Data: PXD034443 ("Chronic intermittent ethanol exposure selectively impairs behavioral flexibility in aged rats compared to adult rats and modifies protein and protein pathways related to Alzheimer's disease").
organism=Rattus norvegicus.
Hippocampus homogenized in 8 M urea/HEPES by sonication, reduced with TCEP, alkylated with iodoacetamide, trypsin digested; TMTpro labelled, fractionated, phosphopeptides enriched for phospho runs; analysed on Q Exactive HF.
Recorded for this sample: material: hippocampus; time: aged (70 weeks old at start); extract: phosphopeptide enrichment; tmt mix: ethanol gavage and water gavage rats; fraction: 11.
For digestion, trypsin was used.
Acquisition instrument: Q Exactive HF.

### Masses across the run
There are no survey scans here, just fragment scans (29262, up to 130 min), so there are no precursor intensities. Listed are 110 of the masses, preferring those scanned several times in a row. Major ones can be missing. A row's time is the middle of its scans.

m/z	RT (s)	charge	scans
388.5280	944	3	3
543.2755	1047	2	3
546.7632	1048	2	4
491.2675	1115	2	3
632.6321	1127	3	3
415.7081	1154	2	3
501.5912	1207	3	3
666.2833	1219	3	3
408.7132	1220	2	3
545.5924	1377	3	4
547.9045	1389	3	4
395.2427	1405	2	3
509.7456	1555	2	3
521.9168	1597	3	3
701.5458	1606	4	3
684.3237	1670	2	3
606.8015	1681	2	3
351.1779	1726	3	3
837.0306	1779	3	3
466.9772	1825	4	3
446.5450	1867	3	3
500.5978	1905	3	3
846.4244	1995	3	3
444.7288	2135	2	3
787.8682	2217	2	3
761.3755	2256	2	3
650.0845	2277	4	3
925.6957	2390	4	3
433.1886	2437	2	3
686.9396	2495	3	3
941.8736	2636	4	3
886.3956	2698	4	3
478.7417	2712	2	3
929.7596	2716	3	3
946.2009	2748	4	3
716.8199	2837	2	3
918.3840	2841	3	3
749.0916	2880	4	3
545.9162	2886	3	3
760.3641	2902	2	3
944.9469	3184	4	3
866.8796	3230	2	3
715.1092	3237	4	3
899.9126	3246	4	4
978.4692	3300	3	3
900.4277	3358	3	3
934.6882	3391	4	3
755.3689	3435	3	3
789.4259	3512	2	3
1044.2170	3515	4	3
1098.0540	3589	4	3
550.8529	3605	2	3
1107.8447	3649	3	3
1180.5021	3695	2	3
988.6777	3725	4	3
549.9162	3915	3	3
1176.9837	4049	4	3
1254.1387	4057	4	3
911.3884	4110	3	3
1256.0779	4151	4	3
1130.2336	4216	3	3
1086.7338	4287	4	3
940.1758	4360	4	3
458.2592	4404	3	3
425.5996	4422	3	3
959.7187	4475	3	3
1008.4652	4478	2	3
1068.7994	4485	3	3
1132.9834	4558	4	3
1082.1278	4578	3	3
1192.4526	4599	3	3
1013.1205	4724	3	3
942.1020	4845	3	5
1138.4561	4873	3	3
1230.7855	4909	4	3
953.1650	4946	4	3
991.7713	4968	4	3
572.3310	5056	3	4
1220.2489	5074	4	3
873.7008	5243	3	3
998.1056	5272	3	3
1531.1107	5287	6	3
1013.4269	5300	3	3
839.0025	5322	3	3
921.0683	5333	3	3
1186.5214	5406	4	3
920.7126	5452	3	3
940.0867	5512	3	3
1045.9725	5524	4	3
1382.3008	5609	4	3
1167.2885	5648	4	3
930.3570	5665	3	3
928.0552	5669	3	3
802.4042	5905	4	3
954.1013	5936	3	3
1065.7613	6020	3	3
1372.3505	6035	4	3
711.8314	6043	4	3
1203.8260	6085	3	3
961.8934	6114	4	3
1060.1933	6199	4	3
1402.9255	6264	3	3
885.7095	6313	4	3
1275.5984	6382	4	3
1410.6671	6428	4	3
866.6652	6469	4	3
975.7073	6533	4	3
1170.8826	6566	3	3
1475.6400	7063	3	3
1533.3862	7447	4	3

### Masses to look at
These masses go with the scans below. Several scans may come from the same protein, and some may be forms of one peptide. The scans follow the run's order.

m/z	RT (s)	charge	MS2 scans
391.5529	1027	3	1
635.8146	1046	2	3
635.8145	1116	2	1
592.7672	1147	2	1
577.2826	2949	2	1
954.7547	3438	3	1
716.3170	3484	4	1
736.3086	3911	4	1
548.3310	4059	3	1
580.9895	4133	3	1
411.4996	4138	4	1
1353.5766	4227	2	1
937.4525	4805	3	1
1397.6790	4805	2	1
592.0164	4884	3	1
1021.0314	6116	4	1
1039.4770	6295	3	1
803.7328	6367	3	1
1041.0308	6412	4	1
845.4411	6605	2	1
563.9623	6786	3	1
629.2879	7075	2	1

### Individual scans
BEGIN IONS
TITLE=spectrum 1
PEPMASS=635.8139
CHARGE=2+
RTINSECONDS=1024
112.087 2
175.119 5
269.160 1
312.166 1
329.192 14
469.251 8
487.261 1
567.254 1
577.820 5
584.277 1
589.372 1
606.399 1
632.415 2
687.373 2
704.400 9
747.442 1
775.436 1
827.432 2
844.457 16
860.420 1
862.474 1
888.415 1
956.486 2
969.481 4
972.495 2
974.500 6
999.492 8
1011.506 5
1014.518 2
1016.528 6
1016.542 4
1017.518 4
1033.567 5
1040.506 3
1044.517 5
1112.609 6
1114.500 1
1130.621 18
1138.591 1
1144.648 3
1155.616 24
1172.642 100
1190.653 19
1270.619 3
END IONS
Putative IDs: {"(tmtpro)-QRDAS(ph)PGR": "near certain, 99%"}
From: Synapsin-1 (Syn1, P09951)
Explained peaks: 112.087: imm(R-NH3), 175.119: y_1, 312.166: y_3-NH3, 329.192: y_3, 469.251: y_5-H3PO4, 584.277: y_6-H3PO4, 589.372: b_2, 687.373: b_3-NH3, 704.400: b_3, 747.442: a_4, 775.436: b_4, 844.457: b_5-H3PO4, 1270.619: prec

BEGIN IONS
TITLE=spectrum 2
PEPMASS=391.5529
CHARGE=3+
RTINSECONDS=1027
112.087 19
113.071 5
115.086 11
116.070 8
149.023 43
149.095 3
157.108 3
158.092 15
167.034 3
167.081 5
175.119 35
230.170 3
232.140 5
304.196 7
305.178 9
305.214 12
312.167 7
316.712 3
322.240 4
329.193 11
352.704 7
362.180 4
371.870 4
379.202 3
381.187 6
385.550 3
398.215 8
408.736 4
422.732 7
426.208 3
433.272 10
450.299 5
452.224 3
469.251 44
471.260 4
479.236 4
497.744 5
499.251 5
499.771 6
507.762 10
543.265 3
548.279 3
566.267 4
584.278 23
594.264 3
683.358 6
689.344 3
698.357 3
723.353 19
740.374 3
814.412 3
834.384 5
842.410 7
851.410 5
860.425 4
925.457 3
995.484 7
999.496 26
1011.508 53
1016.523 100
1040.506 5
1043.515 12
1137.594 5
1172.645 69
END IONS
Putative IDs: {"(tmtpro)-QRDAS(-h2o)PGR": "very likely, 90%"}
From: Synapsin-1 (Syn1, P09951)
Explained peaks: 112.087: imm(R-NH3), 157.108: y_1-H2O, 158.092: y_1-NH3, 175.119: y_1, 232.140: y_2, 305.214: tag ion, 312.167: y_3-NH3, 329.193: y_3, 352.704: b_3 2+, 362.180: y_7-NH3 2+, 381.187: y_4-NH3, 385.550: prec-H2O 3+, 398.215: y_4, 422.732: b_5 2+, 433.272: b_1, 452.224: y_5-NH3, 469.251: y_5, 471.260: b_6 2+, 499.771: b_7 2+, 566.267: y_6-H2O, 584.278: y_6, 723.353: y_7-NH3, 740.374: y_7, 1172.645: prec

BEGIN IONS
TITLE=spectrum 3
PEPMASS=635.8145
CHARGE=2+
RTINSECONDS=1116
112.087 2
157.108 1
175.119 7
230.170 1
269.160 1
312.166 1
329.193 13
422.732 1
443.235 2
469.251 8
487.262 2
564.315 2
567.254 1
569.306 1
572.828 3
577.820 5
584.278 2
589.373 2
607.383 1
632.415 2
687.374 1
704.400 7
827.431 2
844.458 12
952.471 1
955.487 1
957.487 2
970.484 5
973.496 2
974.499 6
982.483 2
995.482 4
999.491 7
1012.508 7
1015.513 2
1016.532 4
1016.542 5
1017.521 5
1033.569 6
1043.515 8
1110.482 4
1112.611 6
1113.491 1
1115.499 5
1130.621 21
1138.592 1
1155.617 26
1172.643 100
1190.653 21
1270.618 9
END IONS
Same precursor as scan 1, but 2 min later. The peaks in common include scan 1's b_2, b_3, y_1 and y_3.
Putative IDs: {"(tmtpro)-QRDAS(ph)PGR": "near certain, 98%"}
From: Synapsin-1 (Syn1, P09951)
Explained peaks: 112.087: imm(R-NH3), 157.108: y_1-H2O, 175.119: y_1, 312.166: y_3-NH3, 329.193: y_3, 422.732: b_5-H3PO4 2+, 469.251: y_5-H3PO4, 584.278: y_6-H3PO4, 589.373: b_2, 687.374: b_3-NH3, 704.400: b_3, 844.458: b_5-H3PO4, 1270.618: prec

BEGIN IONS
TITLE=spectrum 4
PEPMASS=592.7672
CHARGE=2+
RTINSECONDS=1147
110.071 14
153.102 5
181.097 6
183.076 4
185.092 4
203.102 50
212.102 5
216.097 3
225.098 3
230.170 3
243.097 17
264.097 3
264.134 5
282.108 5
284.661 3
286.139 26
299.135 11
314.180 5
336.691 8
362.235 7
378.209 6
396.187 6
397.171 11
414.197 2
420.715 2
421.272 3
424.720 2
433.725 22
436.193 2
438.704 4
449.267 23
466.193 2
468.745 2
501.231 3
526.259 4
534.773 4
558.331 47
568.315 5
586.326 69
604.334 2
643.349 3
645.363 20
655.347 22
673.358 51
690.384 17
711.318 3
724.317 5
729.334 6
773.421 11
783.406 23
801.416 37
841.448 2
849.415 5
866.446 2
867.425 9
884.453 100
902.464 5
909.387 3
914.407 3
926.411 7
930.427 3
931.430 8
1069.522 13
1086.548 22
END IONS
Putative IDs: {"(tmtpro)-GSHSQT(ph)PS": "very likely, 90%", "(tmtpro)-GSHSQTPS(ph)": "long shot, 5%"}
These differ only in where the modification sits.
From: Synapsin-1 (Syn1, P09951)
Explained peaks for the leading candidate: 110.071: imm(H), 185.092: y_2-H2O, 203.102: y_2, 216.097: SQ internal, 225.098: SH internal, 286.139: y_3-H3PO4, 362.235: b_1, 414.197: y_4-H3PO4, 421.272: a_2, 449.267: b_2, 501.231: y_5-H3PO4, 558.331: a_3, 568.315: b_3-H2O, 586.326: b_3, 645.363: a_4, 655.347: b_4-H2O, 673.358: b_4, 773.421: a_5, 783.406: b_5-H2O, 801.416: b_5, 884.453: b_6-H3PO4

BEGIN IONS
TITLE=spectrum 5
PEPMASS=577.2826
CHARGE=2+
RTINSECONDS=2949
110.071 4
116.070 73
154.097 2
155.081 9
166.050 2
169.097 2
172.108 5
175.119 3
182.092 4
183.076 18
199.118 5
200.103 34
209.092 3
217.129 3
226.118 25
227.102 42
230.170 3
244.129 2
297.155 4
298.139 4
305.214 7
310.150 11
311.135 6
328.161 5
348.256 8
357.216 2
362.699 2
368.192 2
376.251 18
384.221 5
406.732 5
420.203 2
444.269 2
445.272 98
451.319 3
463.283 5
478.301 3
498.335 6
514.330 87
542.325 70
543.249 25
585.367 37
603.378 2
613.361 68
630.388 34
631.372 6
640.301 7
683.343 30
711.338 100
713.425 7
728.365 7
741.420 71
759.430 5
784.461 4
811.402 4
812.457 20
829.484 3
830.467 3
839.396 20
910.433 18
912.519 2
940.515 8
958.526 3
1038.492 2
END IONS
Putative IDs: {"(tmtpro)-AS(ph)PAQAQP": "near certain, 99%"}
From: a variant or close relative of Synapsin-1 (Syn1, P09951)
Explained peaks: 116.070: y_1, 169.097: PA internal, 172.108: AQ-CO internal, 200.103: AQ internal, 226.118: y_2-H2O, 227.102: y_2-NH3, 244.129: y_2, 297.155: y_3-H2O, 298.139: y_3-NH3, 305.214: tag ion, 328.161: QAQ internal, 348.256: a_1, 368.192: PAQA internal, 376.251: b_1, 445.272: b_2-H3PO4, 542.325: b_3-H3PO4, 543.249: b_2, 613.361: b_4-H3PO4, 640.301: b_3, 683.343: a_4, 711.338: b_4, 741.420: b_5-H3PO4, 811.402: a_5, 812.457: b_6-H3PO4, 839.396: b_5, 910.433: b_6, 940.515: b_7-H3PO4, 1038.492: b_7

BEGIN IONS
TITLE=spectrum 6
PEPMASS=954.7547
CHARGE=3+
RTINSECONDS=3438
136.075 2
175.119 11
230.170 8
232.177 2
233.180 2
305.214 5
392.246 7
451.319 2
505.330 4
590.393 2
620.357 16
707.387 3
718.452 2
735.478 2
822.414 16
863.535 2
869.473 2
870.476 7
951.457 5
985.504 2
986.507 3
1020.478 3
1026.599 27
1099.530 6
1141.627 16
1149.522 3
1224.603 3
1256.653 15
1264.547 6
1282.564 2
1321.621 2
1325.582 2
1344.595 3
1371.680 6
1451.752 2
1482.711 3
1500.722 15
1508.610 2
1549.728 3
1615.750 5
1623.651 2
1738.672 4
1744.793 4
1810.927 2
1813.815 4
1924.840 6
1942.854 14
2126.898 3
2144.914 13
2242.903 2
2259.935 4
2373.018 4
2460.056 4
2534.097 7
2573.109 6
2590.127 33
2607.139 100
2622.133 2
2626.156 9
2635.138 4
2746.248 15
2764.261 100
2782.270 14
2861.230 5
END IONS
Putative IDs: {"(tmtpro)-SLDSDES(ph)EDEDDDYQQK(tmtpro)R": "near certain, 99%"}
From: 28 kDa heat- and acid-stable phosphoprotein (Pdap1, Q62785)
Explained peaks: 136.075: imm(Y), 175.119: y_1, 305.214: tag ion, 392.246: b_1, 505.330: b_2, 590.393: y_2-NH3, 620.357: b_3, 707.387: b_4, 718.452: y_3-NH3, 735.478: y_3, 822.414: b_5, 863.535: y_4, 951.457: b_6, 1020.478: b_7-H3PO4, 1026.599: y_5, 1141.627: y_6, 1149.522: b_8-H3PO4, 1256.653: y_7, 1264.547: b_9-H3PO4, 1371.680: y_8, 1482.711: y_9-H2O, 1500.722: y_9, 1508.610: b_11-H3PO4, 1615.750: y_10, 1623.651: b_12-H3PO4, 1738.672: b_13-H3PO4, 1744.793: y_11, 1813.815: y_12-H3PO4, 1942.854: y_13-H3PO4, 2144.914: y_15-H3PO4, 2242.903: y_15, 2259.935: y_16-H3PO4, 2373.018: y_17-H3PO4

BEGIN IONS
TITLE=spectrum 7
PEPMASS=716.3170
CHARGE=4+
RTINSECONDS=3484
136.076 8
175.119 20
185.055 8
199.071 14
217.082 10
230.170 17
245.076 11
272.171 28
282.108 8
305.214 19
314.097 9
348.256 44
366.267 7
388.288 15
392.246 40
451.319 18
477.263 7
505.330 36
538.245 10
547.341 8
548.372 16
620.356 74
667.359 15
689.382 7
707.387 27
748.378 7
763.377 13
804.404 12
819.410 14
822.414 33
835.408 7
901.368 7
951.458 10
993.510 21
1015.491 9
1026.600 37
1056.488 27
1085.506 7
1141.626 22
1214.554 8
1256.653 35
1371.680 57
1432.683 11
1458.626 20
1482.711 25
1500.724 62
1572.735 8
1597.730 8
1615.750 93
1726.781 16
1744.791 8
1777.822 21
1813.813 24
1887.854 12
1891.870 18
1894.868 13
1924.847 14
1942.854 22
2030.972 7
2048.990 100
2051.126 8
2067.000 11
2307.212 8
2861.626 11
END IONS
Same neutral mass as scan 6, in a different charge state. Recurring here: that scan's y_1, y_5, y_6, y_7, y_8, y_9, y_10 and y_11.
Putative IDs: {"(tmtpro)-SLDSDES(ph)EDEDDDYQQK(tmtpro)R": "near certain, 99%"}
From: 28 kDa heat- and acid-stable phosphoprotein (Pdap1, Q62785)
Explained peaks: 136.076: imm(Y), 175.119: y_1, 217.082: DE-CO internal, 245.076: DE internal, 305.214: tag ion, 392.246: b_1, 505.330: b_2, 620.356: b_3, 689.382: b_4-H2O, 707.387: b_4, 804.404: b_5-H2O, 822.414: b_5, 951.458: b_6, 1026.600: y_5, 1141.626: y_6, 1256.653: y_7, 1371.680: y_8, 1482.711: y_9-H2O, 1500.724: y_9, 1597.730: y_10-H2O, 1615.750: y_10, 1726.781: y_11-H2O, 1744.791: y_11, 1813.813: y_12-H3PO4, 1942.854: y_13-H3PO4

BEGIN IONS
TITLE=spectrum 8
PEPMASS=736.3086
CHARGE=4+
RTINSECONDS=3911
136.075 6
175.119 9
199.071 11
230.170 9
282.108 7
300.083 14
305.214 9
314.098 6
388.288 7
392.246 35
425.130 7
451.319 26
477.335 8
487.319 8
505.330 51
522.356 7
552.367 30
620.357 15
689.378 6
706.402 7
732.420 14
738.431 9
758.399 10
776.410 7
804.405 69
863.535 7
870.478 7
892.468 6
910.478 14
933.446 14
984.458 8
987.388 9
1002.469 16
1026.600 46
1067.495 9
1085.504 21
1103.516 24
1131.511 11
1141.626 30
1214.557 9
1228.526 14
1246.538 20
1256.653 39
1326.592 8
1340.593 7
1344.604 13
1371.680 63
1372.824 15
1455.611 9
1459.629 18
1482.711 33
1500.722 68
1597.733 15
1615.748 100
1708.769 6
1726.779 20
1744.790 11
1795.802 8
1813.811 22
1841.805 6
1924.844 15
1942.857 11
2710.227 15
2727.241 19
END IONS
Against scan 6, this peptide measures about 79.96 Da heavier. The peaks in common include that scan's y_4, y_5, y_6, y_7, y_8, y_9, y_10 and y_11.
Putative IDs: {"(tmtpro)-SLDS(ph)DES(ph)EDEDDDYQQK(tmtpro)R": "near certain, 99%"}
From: 28 kDa heat- and acid-stable phosphoprotein (Pdap1, Q62785)
Explained peaks: 136.075: imm(Y), 175.119: y_1, 305.214: tag ion, 392.246: b_1, 477.335: a_2, 487.319: b_2-H2O, 505.330: b_2, 620.357: b_3, 689.378: b_4-H3PO4, 804.405: b_5-H3PO4, 863.535: y_4, 933.446: b_6-H3PO4, 1026.600: y_5, 1141.626: y_6, 1256.653: y_7, 1371.680: y_8, 1482.711: y_9-H2O, 1500.722: y_9, 1597.733: y_10-H2O, 1615.748: y_10, 1726.779: y_11-H2O, 1744.790: y_11, 1813.811: y_12-H3PO4, 1942.857: y_13-H3PO4

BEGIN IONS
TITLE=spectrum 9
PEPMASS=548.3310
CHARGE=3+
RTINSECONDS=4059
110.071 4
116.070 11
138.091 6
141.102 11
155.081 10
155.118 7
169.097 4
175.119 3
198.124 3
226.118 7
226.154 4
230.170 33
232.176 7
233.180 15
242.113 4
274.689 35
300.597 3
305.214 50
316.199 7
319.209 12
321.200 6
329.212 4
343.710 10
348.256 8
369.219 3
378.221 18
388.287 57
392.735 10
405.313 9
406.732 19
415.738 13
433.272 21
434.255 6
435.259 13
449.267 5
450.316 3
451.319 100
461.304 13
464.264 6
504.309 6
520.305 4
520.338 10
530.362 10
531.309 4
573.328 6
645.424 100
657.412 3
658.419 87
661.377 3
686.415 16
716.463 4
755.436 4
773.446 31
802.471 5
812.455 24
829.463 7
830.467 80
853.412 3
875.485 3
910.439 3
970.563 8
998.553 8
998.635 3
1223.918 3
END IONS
Putative IDs: {"(tmtpro)-QAS(-h2o)ISGPAPPK(tmtpro)": "very likely, 85%"}
From: Synapsin-1 (Syn1, P09951)
Explained peaks: 141.102: PA-CO internal, 155.081: GP internal, 169.097: PA internal, 226.118: GPA internal, 242.113: SGP internal, 274.689: y_2 2+, 305.214: tag ion, 433.272: b_1, 451.319: y_1, 504.309: b_2, 530.362: y_2-H2O, 573.328: b_3, 645.424: y_3, 658.419: a_4, 686.415: b_4, 716.463: y_4, 755.436: b_5-H2O, 773.446: b_5, 802.471: a_6, 812.455: b_6-H2O, 830.467: b_6, 970.563: a_8, 998.553: b_8

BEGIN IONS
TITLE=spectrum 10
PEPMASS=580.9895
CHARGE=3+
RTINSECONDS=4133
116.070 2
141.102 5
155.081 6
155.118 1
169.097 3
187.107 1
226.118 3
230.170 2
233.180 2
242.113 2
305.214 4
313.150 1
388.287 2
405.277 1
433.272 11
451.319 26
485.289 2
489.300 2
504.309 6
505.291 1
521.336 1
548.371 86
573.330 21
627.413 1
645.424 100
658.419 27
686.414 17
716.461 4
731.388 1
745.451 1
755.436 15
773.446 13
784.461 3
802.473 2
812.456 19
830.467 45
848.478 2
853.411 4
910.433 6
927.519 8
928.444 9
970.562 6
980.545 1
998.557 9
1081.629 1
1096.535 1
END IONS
Against scan 9, the neutral mass is about 97.98 Da heavier. Recurring here: that scan's b_1, b_2, y_1, y_3 and y_4. Shifted by that mass: that scan's b_6 to 928.444, b_8 to 1096.535.
Putative IDs: {"(tmtpro)-QAS(ph)ISGPAPPK(tmtpro)": "near certain, 99%"}
From: Synapsin-1 (Syn1, P09951)
Explained peaks: 141.102: PA-CO internal, 155.081: GP internal, 169.097: PA internal, 226.118: GPA internal, 242.113: SGP internal, 305.214: tag ion, 313.150: SGPA internal, 405.277: a_1, 433.272: b_1, 451.319: y_1, 504.309: b_2, 548.371: y_2, 573.330: b_3-H3PO4, 627.413: y_3-H2O, 645.424: y_3, 686.414: b_4-H3PO4, 716.461: y_4, 773.446: b_5-H3PO4, 830.467: b_6-H3PO4, 853.411: b_5-H2O, 910.433: b_6-H2O, 927.519: b_7-H3PO4, 928.444: b_6, 998.557: b_8-H3PO4, 1096.535: b_8

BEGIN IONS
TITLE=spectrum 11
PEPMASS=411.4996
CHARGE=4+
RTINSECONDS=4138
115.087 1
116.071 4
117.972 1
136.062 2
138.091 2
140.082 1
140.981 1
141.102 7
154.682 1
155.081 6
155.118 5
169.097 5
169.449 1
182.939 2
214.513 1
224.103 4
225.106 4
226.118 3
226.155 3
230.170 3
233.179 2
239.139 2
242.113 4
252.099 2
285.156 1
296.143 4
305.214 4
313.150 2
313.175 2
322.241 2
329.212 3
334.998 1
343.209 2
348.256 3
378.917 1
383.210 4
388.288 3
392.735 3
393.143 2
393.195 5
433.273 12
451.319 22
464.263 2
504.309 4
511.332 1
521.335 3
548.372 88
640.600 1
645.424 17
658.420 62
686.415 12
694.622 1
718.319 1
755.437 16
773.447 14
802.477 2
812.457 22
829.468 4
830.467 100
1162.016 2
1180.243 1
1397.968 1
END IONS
Putative IDs: {"(tmtpro)-QAS(-h2o)ISGPAPPK(tmtpro)": "toss-up, 50%", "(tmtpro)-QASIS(-h2o)GPAPPK(tmtpro)": "toss-up, 40%"}
These differ only in where the modification sits.
From: Synapsin-1 (Syn1, P09951)
Explained peaks for the leading candidate: 141.102: PA-CO internal, 155.081: GP internal, 169.097: PA internal, 224.103: SGP-H2O internal, 226.118: GPA internal, 242.113: SGP internal, 305.214: tag ion, 313.150: SGPA internal, 433.273: b_1, 451.319: y_1, 504.309: b_2, 548.372: y_2, 645.424: y_3, 658.420: a_4, 686.415: b_4, 755.437: b_5-H2O, 773.447: b_5, 802.477: a_6, 812.457: b_6-H2O, 830.467: b_6

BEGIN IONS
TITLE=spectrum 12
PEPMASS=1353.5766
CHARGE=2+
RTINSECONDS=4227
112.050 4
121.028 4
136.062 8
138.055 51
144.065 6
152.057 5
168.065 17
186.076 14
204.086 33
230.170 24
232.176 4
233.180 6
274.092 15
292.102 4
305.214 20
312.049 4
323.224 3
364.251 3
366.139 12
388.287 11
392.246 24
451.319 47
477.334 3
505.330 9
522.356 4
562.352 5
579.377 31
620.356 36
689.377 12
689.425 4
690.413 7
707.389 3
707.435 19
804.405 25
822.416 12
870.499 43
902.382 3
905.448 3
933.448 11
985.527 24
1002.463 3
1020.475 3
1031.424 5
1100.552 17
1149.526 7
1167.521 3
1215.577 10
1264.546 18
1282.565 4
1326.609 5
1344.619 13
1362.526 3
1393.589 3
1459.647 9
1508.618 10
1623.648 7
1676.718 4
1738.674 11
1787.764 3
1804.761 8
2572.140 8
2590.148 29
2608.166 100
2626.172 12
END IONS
Compared with scan 7, this peptide measures about 156.10 Da lighter. The peaks in common include that scan's b_1, b_2 and b_3. Shifted by that mass: that scan's y_5 to 870.499 (y_4 here), y_6 to 985.527 (y_5 here), y_7 to 1100.552 (y_6 here), y_8 to 1215.577 (y_7 here), y_9 to 1344.619 (y_8 here).
Putative IDs: {"(tmtpro)-SLDS(ph)DESEDEDDDYQQK(tmtpro)": "near certain, 98%"}
From: 28 kDa heat- and acid-stable phosphoprotein (Pdap1, Q62785)
Explained peaks: 305.214: tag ion, 364.251: a_1, 392.246: b_1, 451.319: y_1, 477.334: a_2, 505.330: b_2, 562.352: y_2-NH3, 579.377: y_2, 620.356: b_3, 689.377: b_4-H3PO4, 689.425: y_3-H2O, 690.413: y_3-NH3, 707.435: y_3, 804.405: b_5-H3PO4, 870.499: y_4, 902.382: b_5, 933.448: b_6-H3PO4, 985.527: y_5, 1020.475: b_7-H3PO4, 1031.424: b_6, 1100.552: y_6, 1149.526: b_8-H3PO4, 1215.577: y_7, 1264.546: b_9-H3PO4, 1326.609: y_8-H2O, 1344.619: y_8, 1362.526: b_9, 1393.589: b_10-H3PO4, 1459.647: y_9, 1508.618: b_11-H3PO4, 1623.648: b_12-H3PO4, 1738.674: b_13-H3PO4, 1804.761: y_12

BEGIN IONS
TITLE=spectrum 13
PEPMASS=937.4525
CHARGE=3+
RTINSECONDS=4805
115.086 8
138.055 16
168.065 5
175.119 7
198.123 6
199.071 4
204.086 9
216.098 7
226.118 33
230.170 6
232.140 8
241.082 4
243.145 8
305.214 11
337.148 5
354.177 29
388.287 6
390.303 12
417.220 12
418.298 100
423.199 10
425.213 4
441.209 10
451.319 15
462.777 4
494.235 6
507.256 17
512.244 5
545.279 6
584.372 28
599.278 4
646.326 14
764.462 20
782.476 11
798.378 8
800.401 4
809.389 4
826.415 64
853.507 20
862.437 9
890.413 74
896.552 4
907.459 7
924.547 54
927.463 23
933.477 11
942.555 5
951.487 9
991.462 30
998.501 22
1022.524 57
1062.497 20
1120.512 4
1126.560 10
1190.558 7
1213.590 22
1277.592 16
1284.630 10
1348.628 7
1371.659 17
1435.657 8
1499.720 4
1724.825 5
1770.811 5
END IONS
Putative IDs: {"(tmtpro)-LPS(ph)PTAAPQQSASQATPM(ox)TQGQGR": "near certain, 99%"}
From: Synapsin-1 (Syn1, P09951)
Explained peaks: 175.119: y_1, 198.123: PQ-CO internal, 216.098: QS internal, 226.118: PQ internal, 232.140: y_2, 305.214: tag ion, 354.177: PQQ internal, 390.303: a_1, 417.220: y_4, 418.298: b_1, 425.213: APQQ internal, 441.209: PQQS internal, 512.244: PQQSA internal, 545.279: y_5, 584.372: b_3-H3PO4, 599.278: PQQSAS internal, 646.326: y_6, 782.476: b_5-H3PO4, 826.415: y_8-CH4SO, 853.507: b_6-H3PO4, 862.437: b_5-H2O, 890.413: y_8, 924.547: b_7-H3PO4, 927.463: y_9-CH4SO, 933.477: b_6-H2O, 951.487: b_6, 991.462: y_9, 998.501: y_10-CH4SO, 1022.524: b_7, 1062.497: y_10, 1126.560: y_11-CH4SO, 1190.558: y_11, 1213.590: y_12-CH4SO, 1277.592: y_12, 1284.630: y_13-CH4SO, 1348.628: y_13, 1371.659: y_14-CH4SO, 1435.657: y_14, 1499.720: y_15-CH4SO, 1724.825: y_17-CH4SO, 1770.811: y_17-H2O

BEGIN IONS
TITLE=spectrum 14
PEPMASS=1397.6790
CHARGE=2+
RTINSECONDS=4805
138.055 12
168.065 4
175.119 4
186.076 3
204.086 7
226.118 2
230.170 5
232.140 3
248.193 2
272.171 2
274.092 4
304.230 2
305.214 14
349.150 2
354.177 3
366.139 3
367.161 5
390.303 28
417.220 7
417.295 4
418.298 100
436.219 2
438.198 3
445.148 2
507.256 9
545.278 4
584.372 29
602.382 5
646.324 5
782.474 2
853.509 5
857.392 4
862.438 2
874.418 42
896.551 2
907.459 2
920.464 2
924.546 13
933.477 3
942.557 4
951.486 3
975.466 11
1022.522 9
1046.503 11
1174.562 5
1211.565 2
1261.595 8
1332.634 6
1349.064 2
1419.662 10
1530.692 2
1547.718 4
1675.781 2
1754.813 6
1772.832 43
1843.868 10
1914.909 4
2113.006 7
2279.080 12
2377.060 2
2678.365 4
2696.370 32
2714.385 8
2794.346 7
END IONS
Against scan 13, the neutral mass is about 15.99 Da lighter. Recurring here: that scan's b_1, b_6, b_7, y_1, y_2, y_4, y_5 and y_6. Shifted by that mass: scan 13's y_8 to 874.418, y_9 to 975.466, y_10 to 1046.503, y_11 to 1174.562, y_12 to 1261.595.
Putative IDs: {"(tmtpro)-LPS(ph)PTAAPQQSASQATPMTQGQGR": "near certain, 99%"}
From: Synapsin-1 (Syn1, P09951)
Explained peaks: 175.119: y_1, 226.118: PQ internal, 232.140: y_2, 305.214: tag ion, 354.177: PQQ internal, 390.303: a_1, 417.220: y_4, 418.298: b_1, 545.278: y_5, 584.372: b_3-H3PO4, 646.324: y_6, 782.474: b_5-H3PO4, 853.509: b_6-H3PO4, 857.392: y_8-NH3, 862.438: b_5-H2O, 874.418: y_8, 924.546: b_7-H3PO4, 933.477: b_6-H2O, 951.486: b_6, 975.466: y_9, 1022.522: b_7, 1046.503: y_10, 1174.562: y_11, 1261.595: y_12, 1332.634: y_13, 1419.662: y_14, 1530.692: y_15-NH3, 1547.718: y_15, 1675.781: y_16, 1754.813: y_17-H2O, 1772.832: y_17, 1843.868: y_18, 1914.909: y_19, 2113.006: y_21, 2279.080: y_23-H3PO4, 2377.060: y_23, 2794.346: prec

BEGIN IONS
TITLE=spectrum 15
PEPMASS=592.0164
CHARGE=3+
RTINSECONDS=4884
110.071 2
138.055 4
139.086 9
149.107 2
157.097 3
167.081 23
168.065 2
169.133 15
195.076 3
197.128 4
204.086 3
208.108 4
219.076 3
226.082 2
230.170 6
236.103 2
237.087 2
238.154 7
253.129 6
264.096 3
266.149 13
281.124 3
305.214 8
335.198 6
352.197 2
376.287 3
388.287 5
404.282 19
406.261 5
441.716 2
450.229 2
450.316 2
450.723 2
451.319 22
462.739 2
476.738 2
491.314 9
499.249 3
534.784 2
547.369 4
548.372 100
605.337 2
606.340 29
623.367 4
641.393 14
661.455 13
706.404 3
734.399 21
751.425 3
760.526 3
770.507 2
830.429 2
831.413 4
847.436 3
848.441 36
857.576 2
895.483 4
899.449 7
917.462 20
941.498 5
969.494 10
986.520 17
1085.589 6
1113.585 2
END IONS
Putative IDs: {"(tmtpro)-VSDQNS(-h2o)PVLPK(tmtpro)": "very likely, 90%"}
From: ubiquitinyl hydrolase 1 (Usp24, A0A8I6A2B7)
Explained peaks: 139.086: S(-h2o)P-CO internal, 167.081: S(-h2o)P internal, 169.133: PV-CO internal, 197.128: PV internal, 266.149: S(-h2o)PV internal, 281.124: NS(-h2o)P internal, 305.214: tag ion, 376.287: a_1, 404.282: b_1, 451.319: y_1, 491.314: b_2, 548.372: y_2, 606.340: b_3, 661.455: y_3, 706.404: a_4, 734.399: b_4, 760.526: y_4, 830.429: b_5-H2O, 831.413: b_5-NH3, 848.441: b_5, 857.576: y_5, 899.449: b_6-H2O, 917.462: b_6, 1085.589: a_8, 1113.585: b_8

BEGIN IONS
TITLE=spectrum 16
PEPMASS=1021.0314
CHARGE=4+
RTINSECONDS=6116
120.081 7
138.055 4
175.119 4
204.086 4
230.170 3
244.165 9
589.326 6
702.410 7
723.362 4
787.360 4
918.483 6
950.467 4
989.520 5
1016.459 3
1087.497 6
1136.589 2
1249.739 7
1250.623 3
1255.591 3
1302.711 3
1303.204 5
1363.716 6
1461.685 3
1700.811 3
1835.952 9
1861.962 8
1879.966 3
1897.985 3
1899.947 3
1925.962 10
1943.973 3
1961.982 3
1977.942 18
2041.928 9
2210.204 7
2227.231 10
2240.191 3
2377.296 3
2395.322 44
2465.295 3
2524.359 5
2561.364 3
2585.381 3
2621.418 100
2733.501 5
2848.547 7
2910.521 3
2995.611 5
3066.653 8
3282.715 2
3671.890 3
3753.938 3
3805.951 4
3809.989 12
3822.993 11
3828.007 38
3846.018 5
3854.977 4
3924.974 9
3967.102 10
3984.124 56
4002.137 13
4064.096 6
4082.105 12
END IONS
Putative IDs: {"(tmtpro)-S(ph)QSLTNAFNLPEPAPPRPSLSQDEVK(tmtpro)AETIR": "toss-up, 55%", "(tmtpro)-SQS(ph)LTNAFNLPEPAPPRPSLSQDEVK(tmtpro)AETIR": "long shot, 25%", "(tmtpro)-SQSLT(ph)NAFNLPEPAPPRPSLSQDEVK(tmtpro)AETIR": "long shot, 10%"}
These differ only in where the modification sits.
From: Synapsin-1 (Syn1, P09951)
Explained peaks for the leading candidate: 120.081: imm(F), 175.119: y_1, 589.326: y_5, 702.410: b_4-H3PO4, 1249.739: y_8, 2210.204: y_17-NH3, 2227.231: y_17, 2377.296: y_19-H2O, 2395.322: y_19, 2524.359: y_20, 2621.418: y_21, 2848.547: y_23, 2995.611: y_24, 3066.653: y_25

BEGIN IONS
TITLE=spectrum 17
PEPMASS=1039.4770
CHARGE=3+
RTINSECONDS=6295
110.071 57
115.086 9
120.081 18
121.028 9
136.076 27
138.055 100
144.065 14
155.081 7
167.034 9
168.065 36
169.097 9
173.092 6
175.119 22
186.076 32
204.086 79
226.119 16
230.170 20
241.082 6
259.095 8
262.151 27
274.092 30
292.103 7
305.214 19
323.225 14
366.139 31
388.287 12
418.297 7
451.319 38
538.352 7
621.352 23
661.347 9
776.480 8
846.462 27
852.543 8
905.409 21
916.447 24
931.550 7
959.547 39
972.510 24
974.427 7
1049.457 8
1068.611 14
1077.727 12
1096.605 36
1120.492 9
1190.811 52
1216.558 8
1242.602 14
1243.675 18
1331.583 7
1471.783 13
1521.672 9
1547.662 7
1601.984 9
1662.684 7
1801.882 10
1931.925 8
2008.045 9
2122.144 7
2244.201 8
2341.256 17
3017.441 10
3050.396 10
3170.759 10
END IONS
Putative IDs: {"(tmtpro)-SQTPQLHFLDTDDEIS(ph)PTSWGDSR": "near certain, 99%"}
From: Telomerase-binding protein EST1A (Smg6, A6HGP2)
Explained peaks: 110.071: imm(H), 120.081: imm(F), 175.119: y_1, 262.151: y_2, 305.214: tag ion, 621.352: b_3, 846.462: b_5, 905.409: y_8, 931.550: a_6, 959.547: b_6, 974.427: y_9-H3PO4, 1068.611: a_7, 1096.605: b_7, 1216.558: y_11-H3PO4, 1243.675: b_8, 1331.583: y_12-H3PO4, 1471.783: b_10, 1547.662: y_14-H3PO4, 1662.684: y_15-H3PO4, 1931.925: b_14

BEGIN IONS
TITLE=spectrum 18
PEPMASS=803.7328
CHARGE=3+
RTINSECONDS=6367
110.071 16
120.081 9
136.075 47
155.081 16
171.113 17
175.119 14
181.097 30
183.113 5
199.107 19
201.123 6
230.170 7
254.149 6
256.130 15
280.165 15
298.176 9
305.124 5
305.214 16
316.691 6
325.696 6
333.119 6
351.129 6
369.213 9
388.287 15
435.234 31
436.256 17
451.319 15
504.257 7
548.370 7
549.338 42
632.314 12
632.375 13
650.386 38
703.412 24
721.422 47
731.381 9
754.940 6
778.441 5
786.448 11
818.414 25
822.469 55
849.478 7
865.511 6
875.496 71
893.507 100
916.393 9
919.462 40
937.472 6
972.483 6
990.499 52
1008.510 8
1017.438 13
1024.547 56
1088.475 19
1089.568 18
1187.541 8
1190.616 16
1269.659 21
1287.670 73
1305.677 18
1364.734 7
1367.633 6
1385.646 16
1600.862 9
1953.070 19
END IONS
Putative IDs: {"(tmtpro)-MLTATAMPTVATSVQS(ph)PYR": "near certain, 99%"}
From: ubiquitinyl hydrolase 1 (Usp24, A0A8I6A2B7)
Explained peaks: 136.075: imm(Y), 171.113: VA internal, 175.119: y_1, 181.097: PT-H2O internal, 183.113: TV-H2O internal, 199.107: PT internal, 201.123: TV internal, 280.165: PTV-H2O internal, 298.176: PTV internal, 305.214: tag ion, 369.213: PTVA internal, 435.234: y_3, 436.256: b_1, 504.257: y_4-H3PO4, 549.338: b_2, 632.314: y_5-H3PO4, 632.375: b_3-H2O, 650.386: b_3, 703.412: b_4-H2O, 721.422: b_4, 731.381: y_6-H3PO4, 818.414: y_7-H3PO4, 822.469: b_5, 865.511: a_6, 875.496: b_6-H2O, 893.507: b_6, 916.393: y_7, 919.462: y_8-H3PO4, 990.499: y_9-H3PO4, 1017.438: y_8, 1024.547: b_7, 1088.475: y_9, 1089.568: y_10-H3PO4, 1187.541: y_10, 1190.616: y_11-H3PO4, 1287.670: y_12-H3PO4, 1367.633: y_12-H2O, 1385.646: y_12

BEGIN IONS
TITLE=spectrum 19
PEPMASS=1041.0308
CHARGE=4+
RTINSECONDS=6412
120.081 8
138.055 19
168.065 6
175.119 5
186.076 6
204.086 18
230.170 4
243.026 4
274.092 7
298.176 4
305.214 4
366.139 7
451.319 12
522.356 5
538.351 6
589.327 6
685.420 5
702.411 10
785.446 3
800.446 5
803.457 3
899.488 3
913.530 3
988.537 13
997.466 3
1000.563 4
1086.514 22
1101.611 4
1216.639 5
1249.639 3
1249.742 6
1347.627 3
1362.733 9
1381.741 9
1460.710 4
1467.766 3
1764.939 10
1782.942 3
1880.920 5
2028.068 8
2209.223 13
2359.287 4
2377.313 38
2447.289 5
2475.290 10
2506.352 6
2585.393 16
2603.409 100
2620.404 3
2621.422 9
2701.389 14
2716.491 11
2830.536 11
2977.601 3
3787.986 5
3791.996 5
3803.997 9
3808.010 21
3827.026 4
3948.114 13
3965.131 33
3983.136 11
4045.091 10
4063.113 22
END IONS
Putative IDs: {"(tmtpro)-S(ph)QSLTNAFNLPEPAPPRPSLS(ph)QDEVK(tmtpro)AETIR": "toss-up, 40%", "(tmtpro)-S(ph)QSLTNAFNLPEPAPPRPS(ph)LSQDEVK(tmtpro)AETIR": "long shot, 30%", "(tmtpro)-SQS(ph)LTNAFNLPEPAPPRPSLS(ph)QDEVK(tmtpro)AETIR": "long shot, 5%"}
These differ only in where the modification sits.
From: Synapsin-1 (Syn1, P09951), if the peptide is right
Explained peaks for the leading candidate: 120.081: imm(F), 175.119: y_1, 298.176: PSL internal, 305.214: tag ion, 589.327: y_5, 702.411: b_4-H3PO4, 803.457: b_5-H3PO4, 988.537: b_7-H3PO4, 997.466: b_6-H2O, 1086.514: b_7, 1249.639: b_9-H3PO4, 1249.742: y_8, 1347.627: b_9, 1362.733: b_10-H3PO4, 1460.710: b_10, 2209.223: y_17-H3PO4, 2377.313: y_19-H3PO4, 2475.290: y_19, 2506.352: y_20-H3PO4, 2603.409: y_21-H3PO4, 2701.389: y_21, 2716.491: y_22-H3PO4, 2830.536: y_23-H3PO4, 2977.601: y_24-H3PO4

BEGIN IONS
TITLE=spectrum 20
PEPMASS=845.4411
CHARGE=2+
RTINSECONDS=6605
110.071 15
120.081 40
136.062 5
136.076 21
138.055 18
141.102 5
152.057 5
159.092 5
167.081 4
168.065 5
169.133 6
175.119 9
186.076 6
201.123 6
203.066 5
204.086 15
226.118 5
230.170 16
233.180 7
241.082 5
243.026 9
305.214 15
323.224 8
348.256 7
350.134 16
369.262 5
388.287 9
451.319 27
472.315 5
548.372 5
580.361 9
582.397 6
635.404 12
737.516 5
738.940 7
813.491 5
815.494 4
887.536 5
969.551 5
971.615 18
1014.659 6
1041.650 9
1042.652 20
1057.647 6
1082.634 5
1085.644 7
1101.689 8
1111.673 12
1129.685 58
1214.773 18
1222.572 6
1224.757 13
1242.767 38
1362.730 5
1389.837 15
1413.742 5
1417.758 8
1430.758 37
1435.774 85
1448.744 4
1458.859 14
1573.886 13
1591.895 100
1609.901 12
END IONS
Putative IDs: {"(tmtpro)-K(tmtpro)SFASLFS(ph)D": "near certain, 99%"}
From: Synapsin-1 (Syn1, P09951) (or a close relative)
Explained peaks: 120.081: imm(F), 203.066: y_2-H3PO4, 305.214: tag ion, 350.134: y_3-H3PO4, 737.516: b_1, 971.615: b_3, 1014.659: a_4, 1042.652: b_4, 1101.689: a_5, 1111.673: b_5-H2O, 1129.685: b_5, 1214.773: a_6, 1224.757: b_6-H2O, 1242.767: b_6, 1389.837: b_7, 1458.859: b_8-H3PO4

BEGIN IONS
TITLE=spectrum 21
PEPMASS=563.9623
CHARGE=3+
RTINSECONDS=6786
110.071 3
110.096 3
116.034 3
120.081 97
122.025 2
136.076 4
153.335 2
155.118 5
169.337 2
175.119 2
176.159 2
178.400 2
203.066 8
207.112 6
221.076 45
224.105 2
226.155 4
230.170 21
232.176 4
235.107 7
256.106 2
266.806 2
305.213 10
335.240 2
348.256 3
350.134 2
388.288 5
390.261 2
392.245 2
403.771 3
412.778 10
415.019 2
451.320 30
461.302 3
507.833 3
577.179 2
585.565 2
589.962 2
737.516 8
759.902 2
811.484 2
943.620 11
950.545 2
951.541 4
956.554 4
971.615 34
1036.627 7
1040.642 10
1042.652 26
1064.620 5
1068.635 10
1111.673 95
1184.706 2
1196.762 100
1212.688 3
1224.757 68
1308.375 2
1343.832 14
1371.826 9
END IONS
The same neutral mass as scan 20, in a different charge state, but 3 min later. A modification may sit on another residue here, which would move the fragments between the two sites. Shared peaks include scan 20's b_1, b_3 and b_4.
Putative IDs: {"(tmtpro)-K(tmtpro)SFAS(ph)LFSD": "near certain, 99%"}
From: Synapsin-1 (Syn1, P09951) (or a close relative)
Explained peaks: 116.034: y_1-H2O, 120.081: imm(F), 203.066: y_2-H2O, 207.112: SF-CO internal, 221.076: y_2, 235.107: SF internal, 305.213: tag ion, 350.134: y_3-H2O, 403.771: b_2-H2O 2+, 412.778: b_2 2+, 737.516: b_1, 943.620: a_3, 971.615: b_3, 1042.652: b_4, 1111.673: b_5-H3PO4, 1224.757: b_6-H3PO4, 1371.826: b_7-H3PO4

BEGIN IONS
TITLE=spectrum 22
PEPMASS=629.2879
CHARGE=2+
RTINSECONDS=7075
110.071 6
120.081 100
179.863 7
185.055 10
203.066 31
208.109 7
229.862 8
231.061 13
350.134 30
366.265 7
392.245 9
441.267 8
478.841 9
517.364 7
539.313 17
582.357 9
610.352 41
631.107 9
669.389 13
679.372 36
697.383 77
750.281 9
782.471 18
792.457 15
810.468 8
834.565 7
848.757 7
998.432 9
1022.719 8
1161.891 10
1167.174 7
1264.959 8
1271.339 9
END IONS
Relative to scan 20, the neutral mass is about 432.31 Da lighter. Shifted by that mass: scan 20's b_3 to 539.313 (b_2 here), b_4 to 610.352 (b_3 here), b_5 to 697.383 (b_4 here), b_6 to 810.468 (b_5 here).
Putative IDs: {"(tmtpro)-SFASLFS(ph)D": "near certain, 99%"}
From: Synapsin-1 (Syn1, P09951) (or a close relative)
Explained peaks: 120.081: imm(F), 203.066: y_2-H3PO4, 350.134: y_3-H3PO4, 392.245: b_1, 539.313: b_2, 582.357: a_3, 610.352: b_3, 669.389: a_4, 679.372: b_4-H2O, 697.383: b_4, 782.471: a_5, 792.457: b_5-H2O, 810.468: b_5

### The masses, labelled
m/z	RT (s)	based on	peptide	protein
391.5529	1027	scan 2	(tmtpro)-QRDAS(-h2o)PGR	Syn1
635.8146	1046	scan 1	(tmtpro)-QRDAS(ph)PGR	Syn1
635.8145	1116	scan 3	(tmtpro)-QRDAS(ph)PGR	Syn1
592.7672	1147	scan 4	(tmtpro)-GSHSQT(ph)PS (site uncertain)	Syn1
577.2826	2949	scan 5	(tmtpro)-AS(ph)PAQAQP	a variant or close relative of Syn1
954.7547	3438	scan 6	(tmtpro)-SLDSDES(ph)EDEDDDYQQK(tmtpro)R	Pdap1
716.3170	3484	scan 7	(tmtpro)-SLDSDES(ph)EDEDDDYQQK(tmtpro)R	Pdap1
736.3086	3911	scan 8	(tmtpro)-SLDS(ph)DES(ph)EDEDDDYQQK(tmtpro)R	Pdap1
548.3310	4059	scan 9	(tmtpro)-QAS(-h2o)ISGPAPPK(tmtpro)	Syn1
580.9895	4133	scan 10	(tmtpro)-QAS(ph)ISGPAPPK(tmtpro)	Syn1
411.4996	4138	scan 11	(tmtpro)-QAS(-h2o)ISGPAPPK(tmtpro) (site uncertain)	Syn1
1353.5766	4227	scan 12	(tmtpro)-SLDS(ph)DESEDEDDDYQQK(tmtpro)	Pdap1
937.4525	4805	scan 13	(tmtpro)-LPS(ph)PTAAPQQSASQATPM(ox)TQGQGR	Syn1
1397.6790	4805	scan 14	(tmtpro)-LPS(ph)PTAAPQQSASQATPMTQGQGR	Syn1
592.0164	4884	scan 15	(tmtpro)-VSDQNS(-h2o)PVLPK(tmtpro)	Usp24
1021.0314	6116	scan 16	(tmtpro)-S(ph)QSLTNAFNLPEPAPPRPSLSQDEVK(tmtpro)AETIR (site uncertain)	Syn1
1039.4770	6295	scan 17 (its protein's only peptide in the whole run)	(tmtpro)-SQTPQLHFLDTDDEIS(ph)PTSWGDSR	Smg6 (rests on one peptide)
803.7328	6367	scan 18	(tmtpro)-MLTATAMPTVATSVQS(ph)PYR	Usp24
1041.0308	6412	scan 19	(tmtpro)-S(ph)QSLTNAFNLPEPAPPRPSLS(ph)QDEVK(tmtpro)AETIR (only a guess)	Syn1, if the peptide is right
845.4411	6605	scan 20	(tmtpro)-K(tmtpro)SFASLFS(ph)D	Syn1 (or a close relative)
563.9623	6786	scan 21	(tmtpro)-K(tmtpro)SFAS(ph)LFSD	Syn1 (or a close relative)
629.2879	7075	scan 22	(tmtpro)-SFASLFS(ph)D	Syn1 (or a close relative)

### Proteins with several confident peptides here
- Scans 1, 2, 3, 4, 5, 9, 10, 11, 13, 14, 16, 20, 21 and 22: 8 peptides of Synapsin-1 (Syn1, P09951) or of its close relatives. Scan 19 may belong here too.
- Scans 6, 7, 8 and 12: 2 peptides of 28 kDa heat- and acid-stable phosphoprotein (Pdap1, Q62785). These scans cover residues 57-74 of its 181 residues.
- Scans 15 and 18: 2 peptides of ubiquitinyl hydrolase 1 (Usp24, A0A8I6A2B7). These scans cover residues 916-934 and 2059-2069 of its 2637 residues.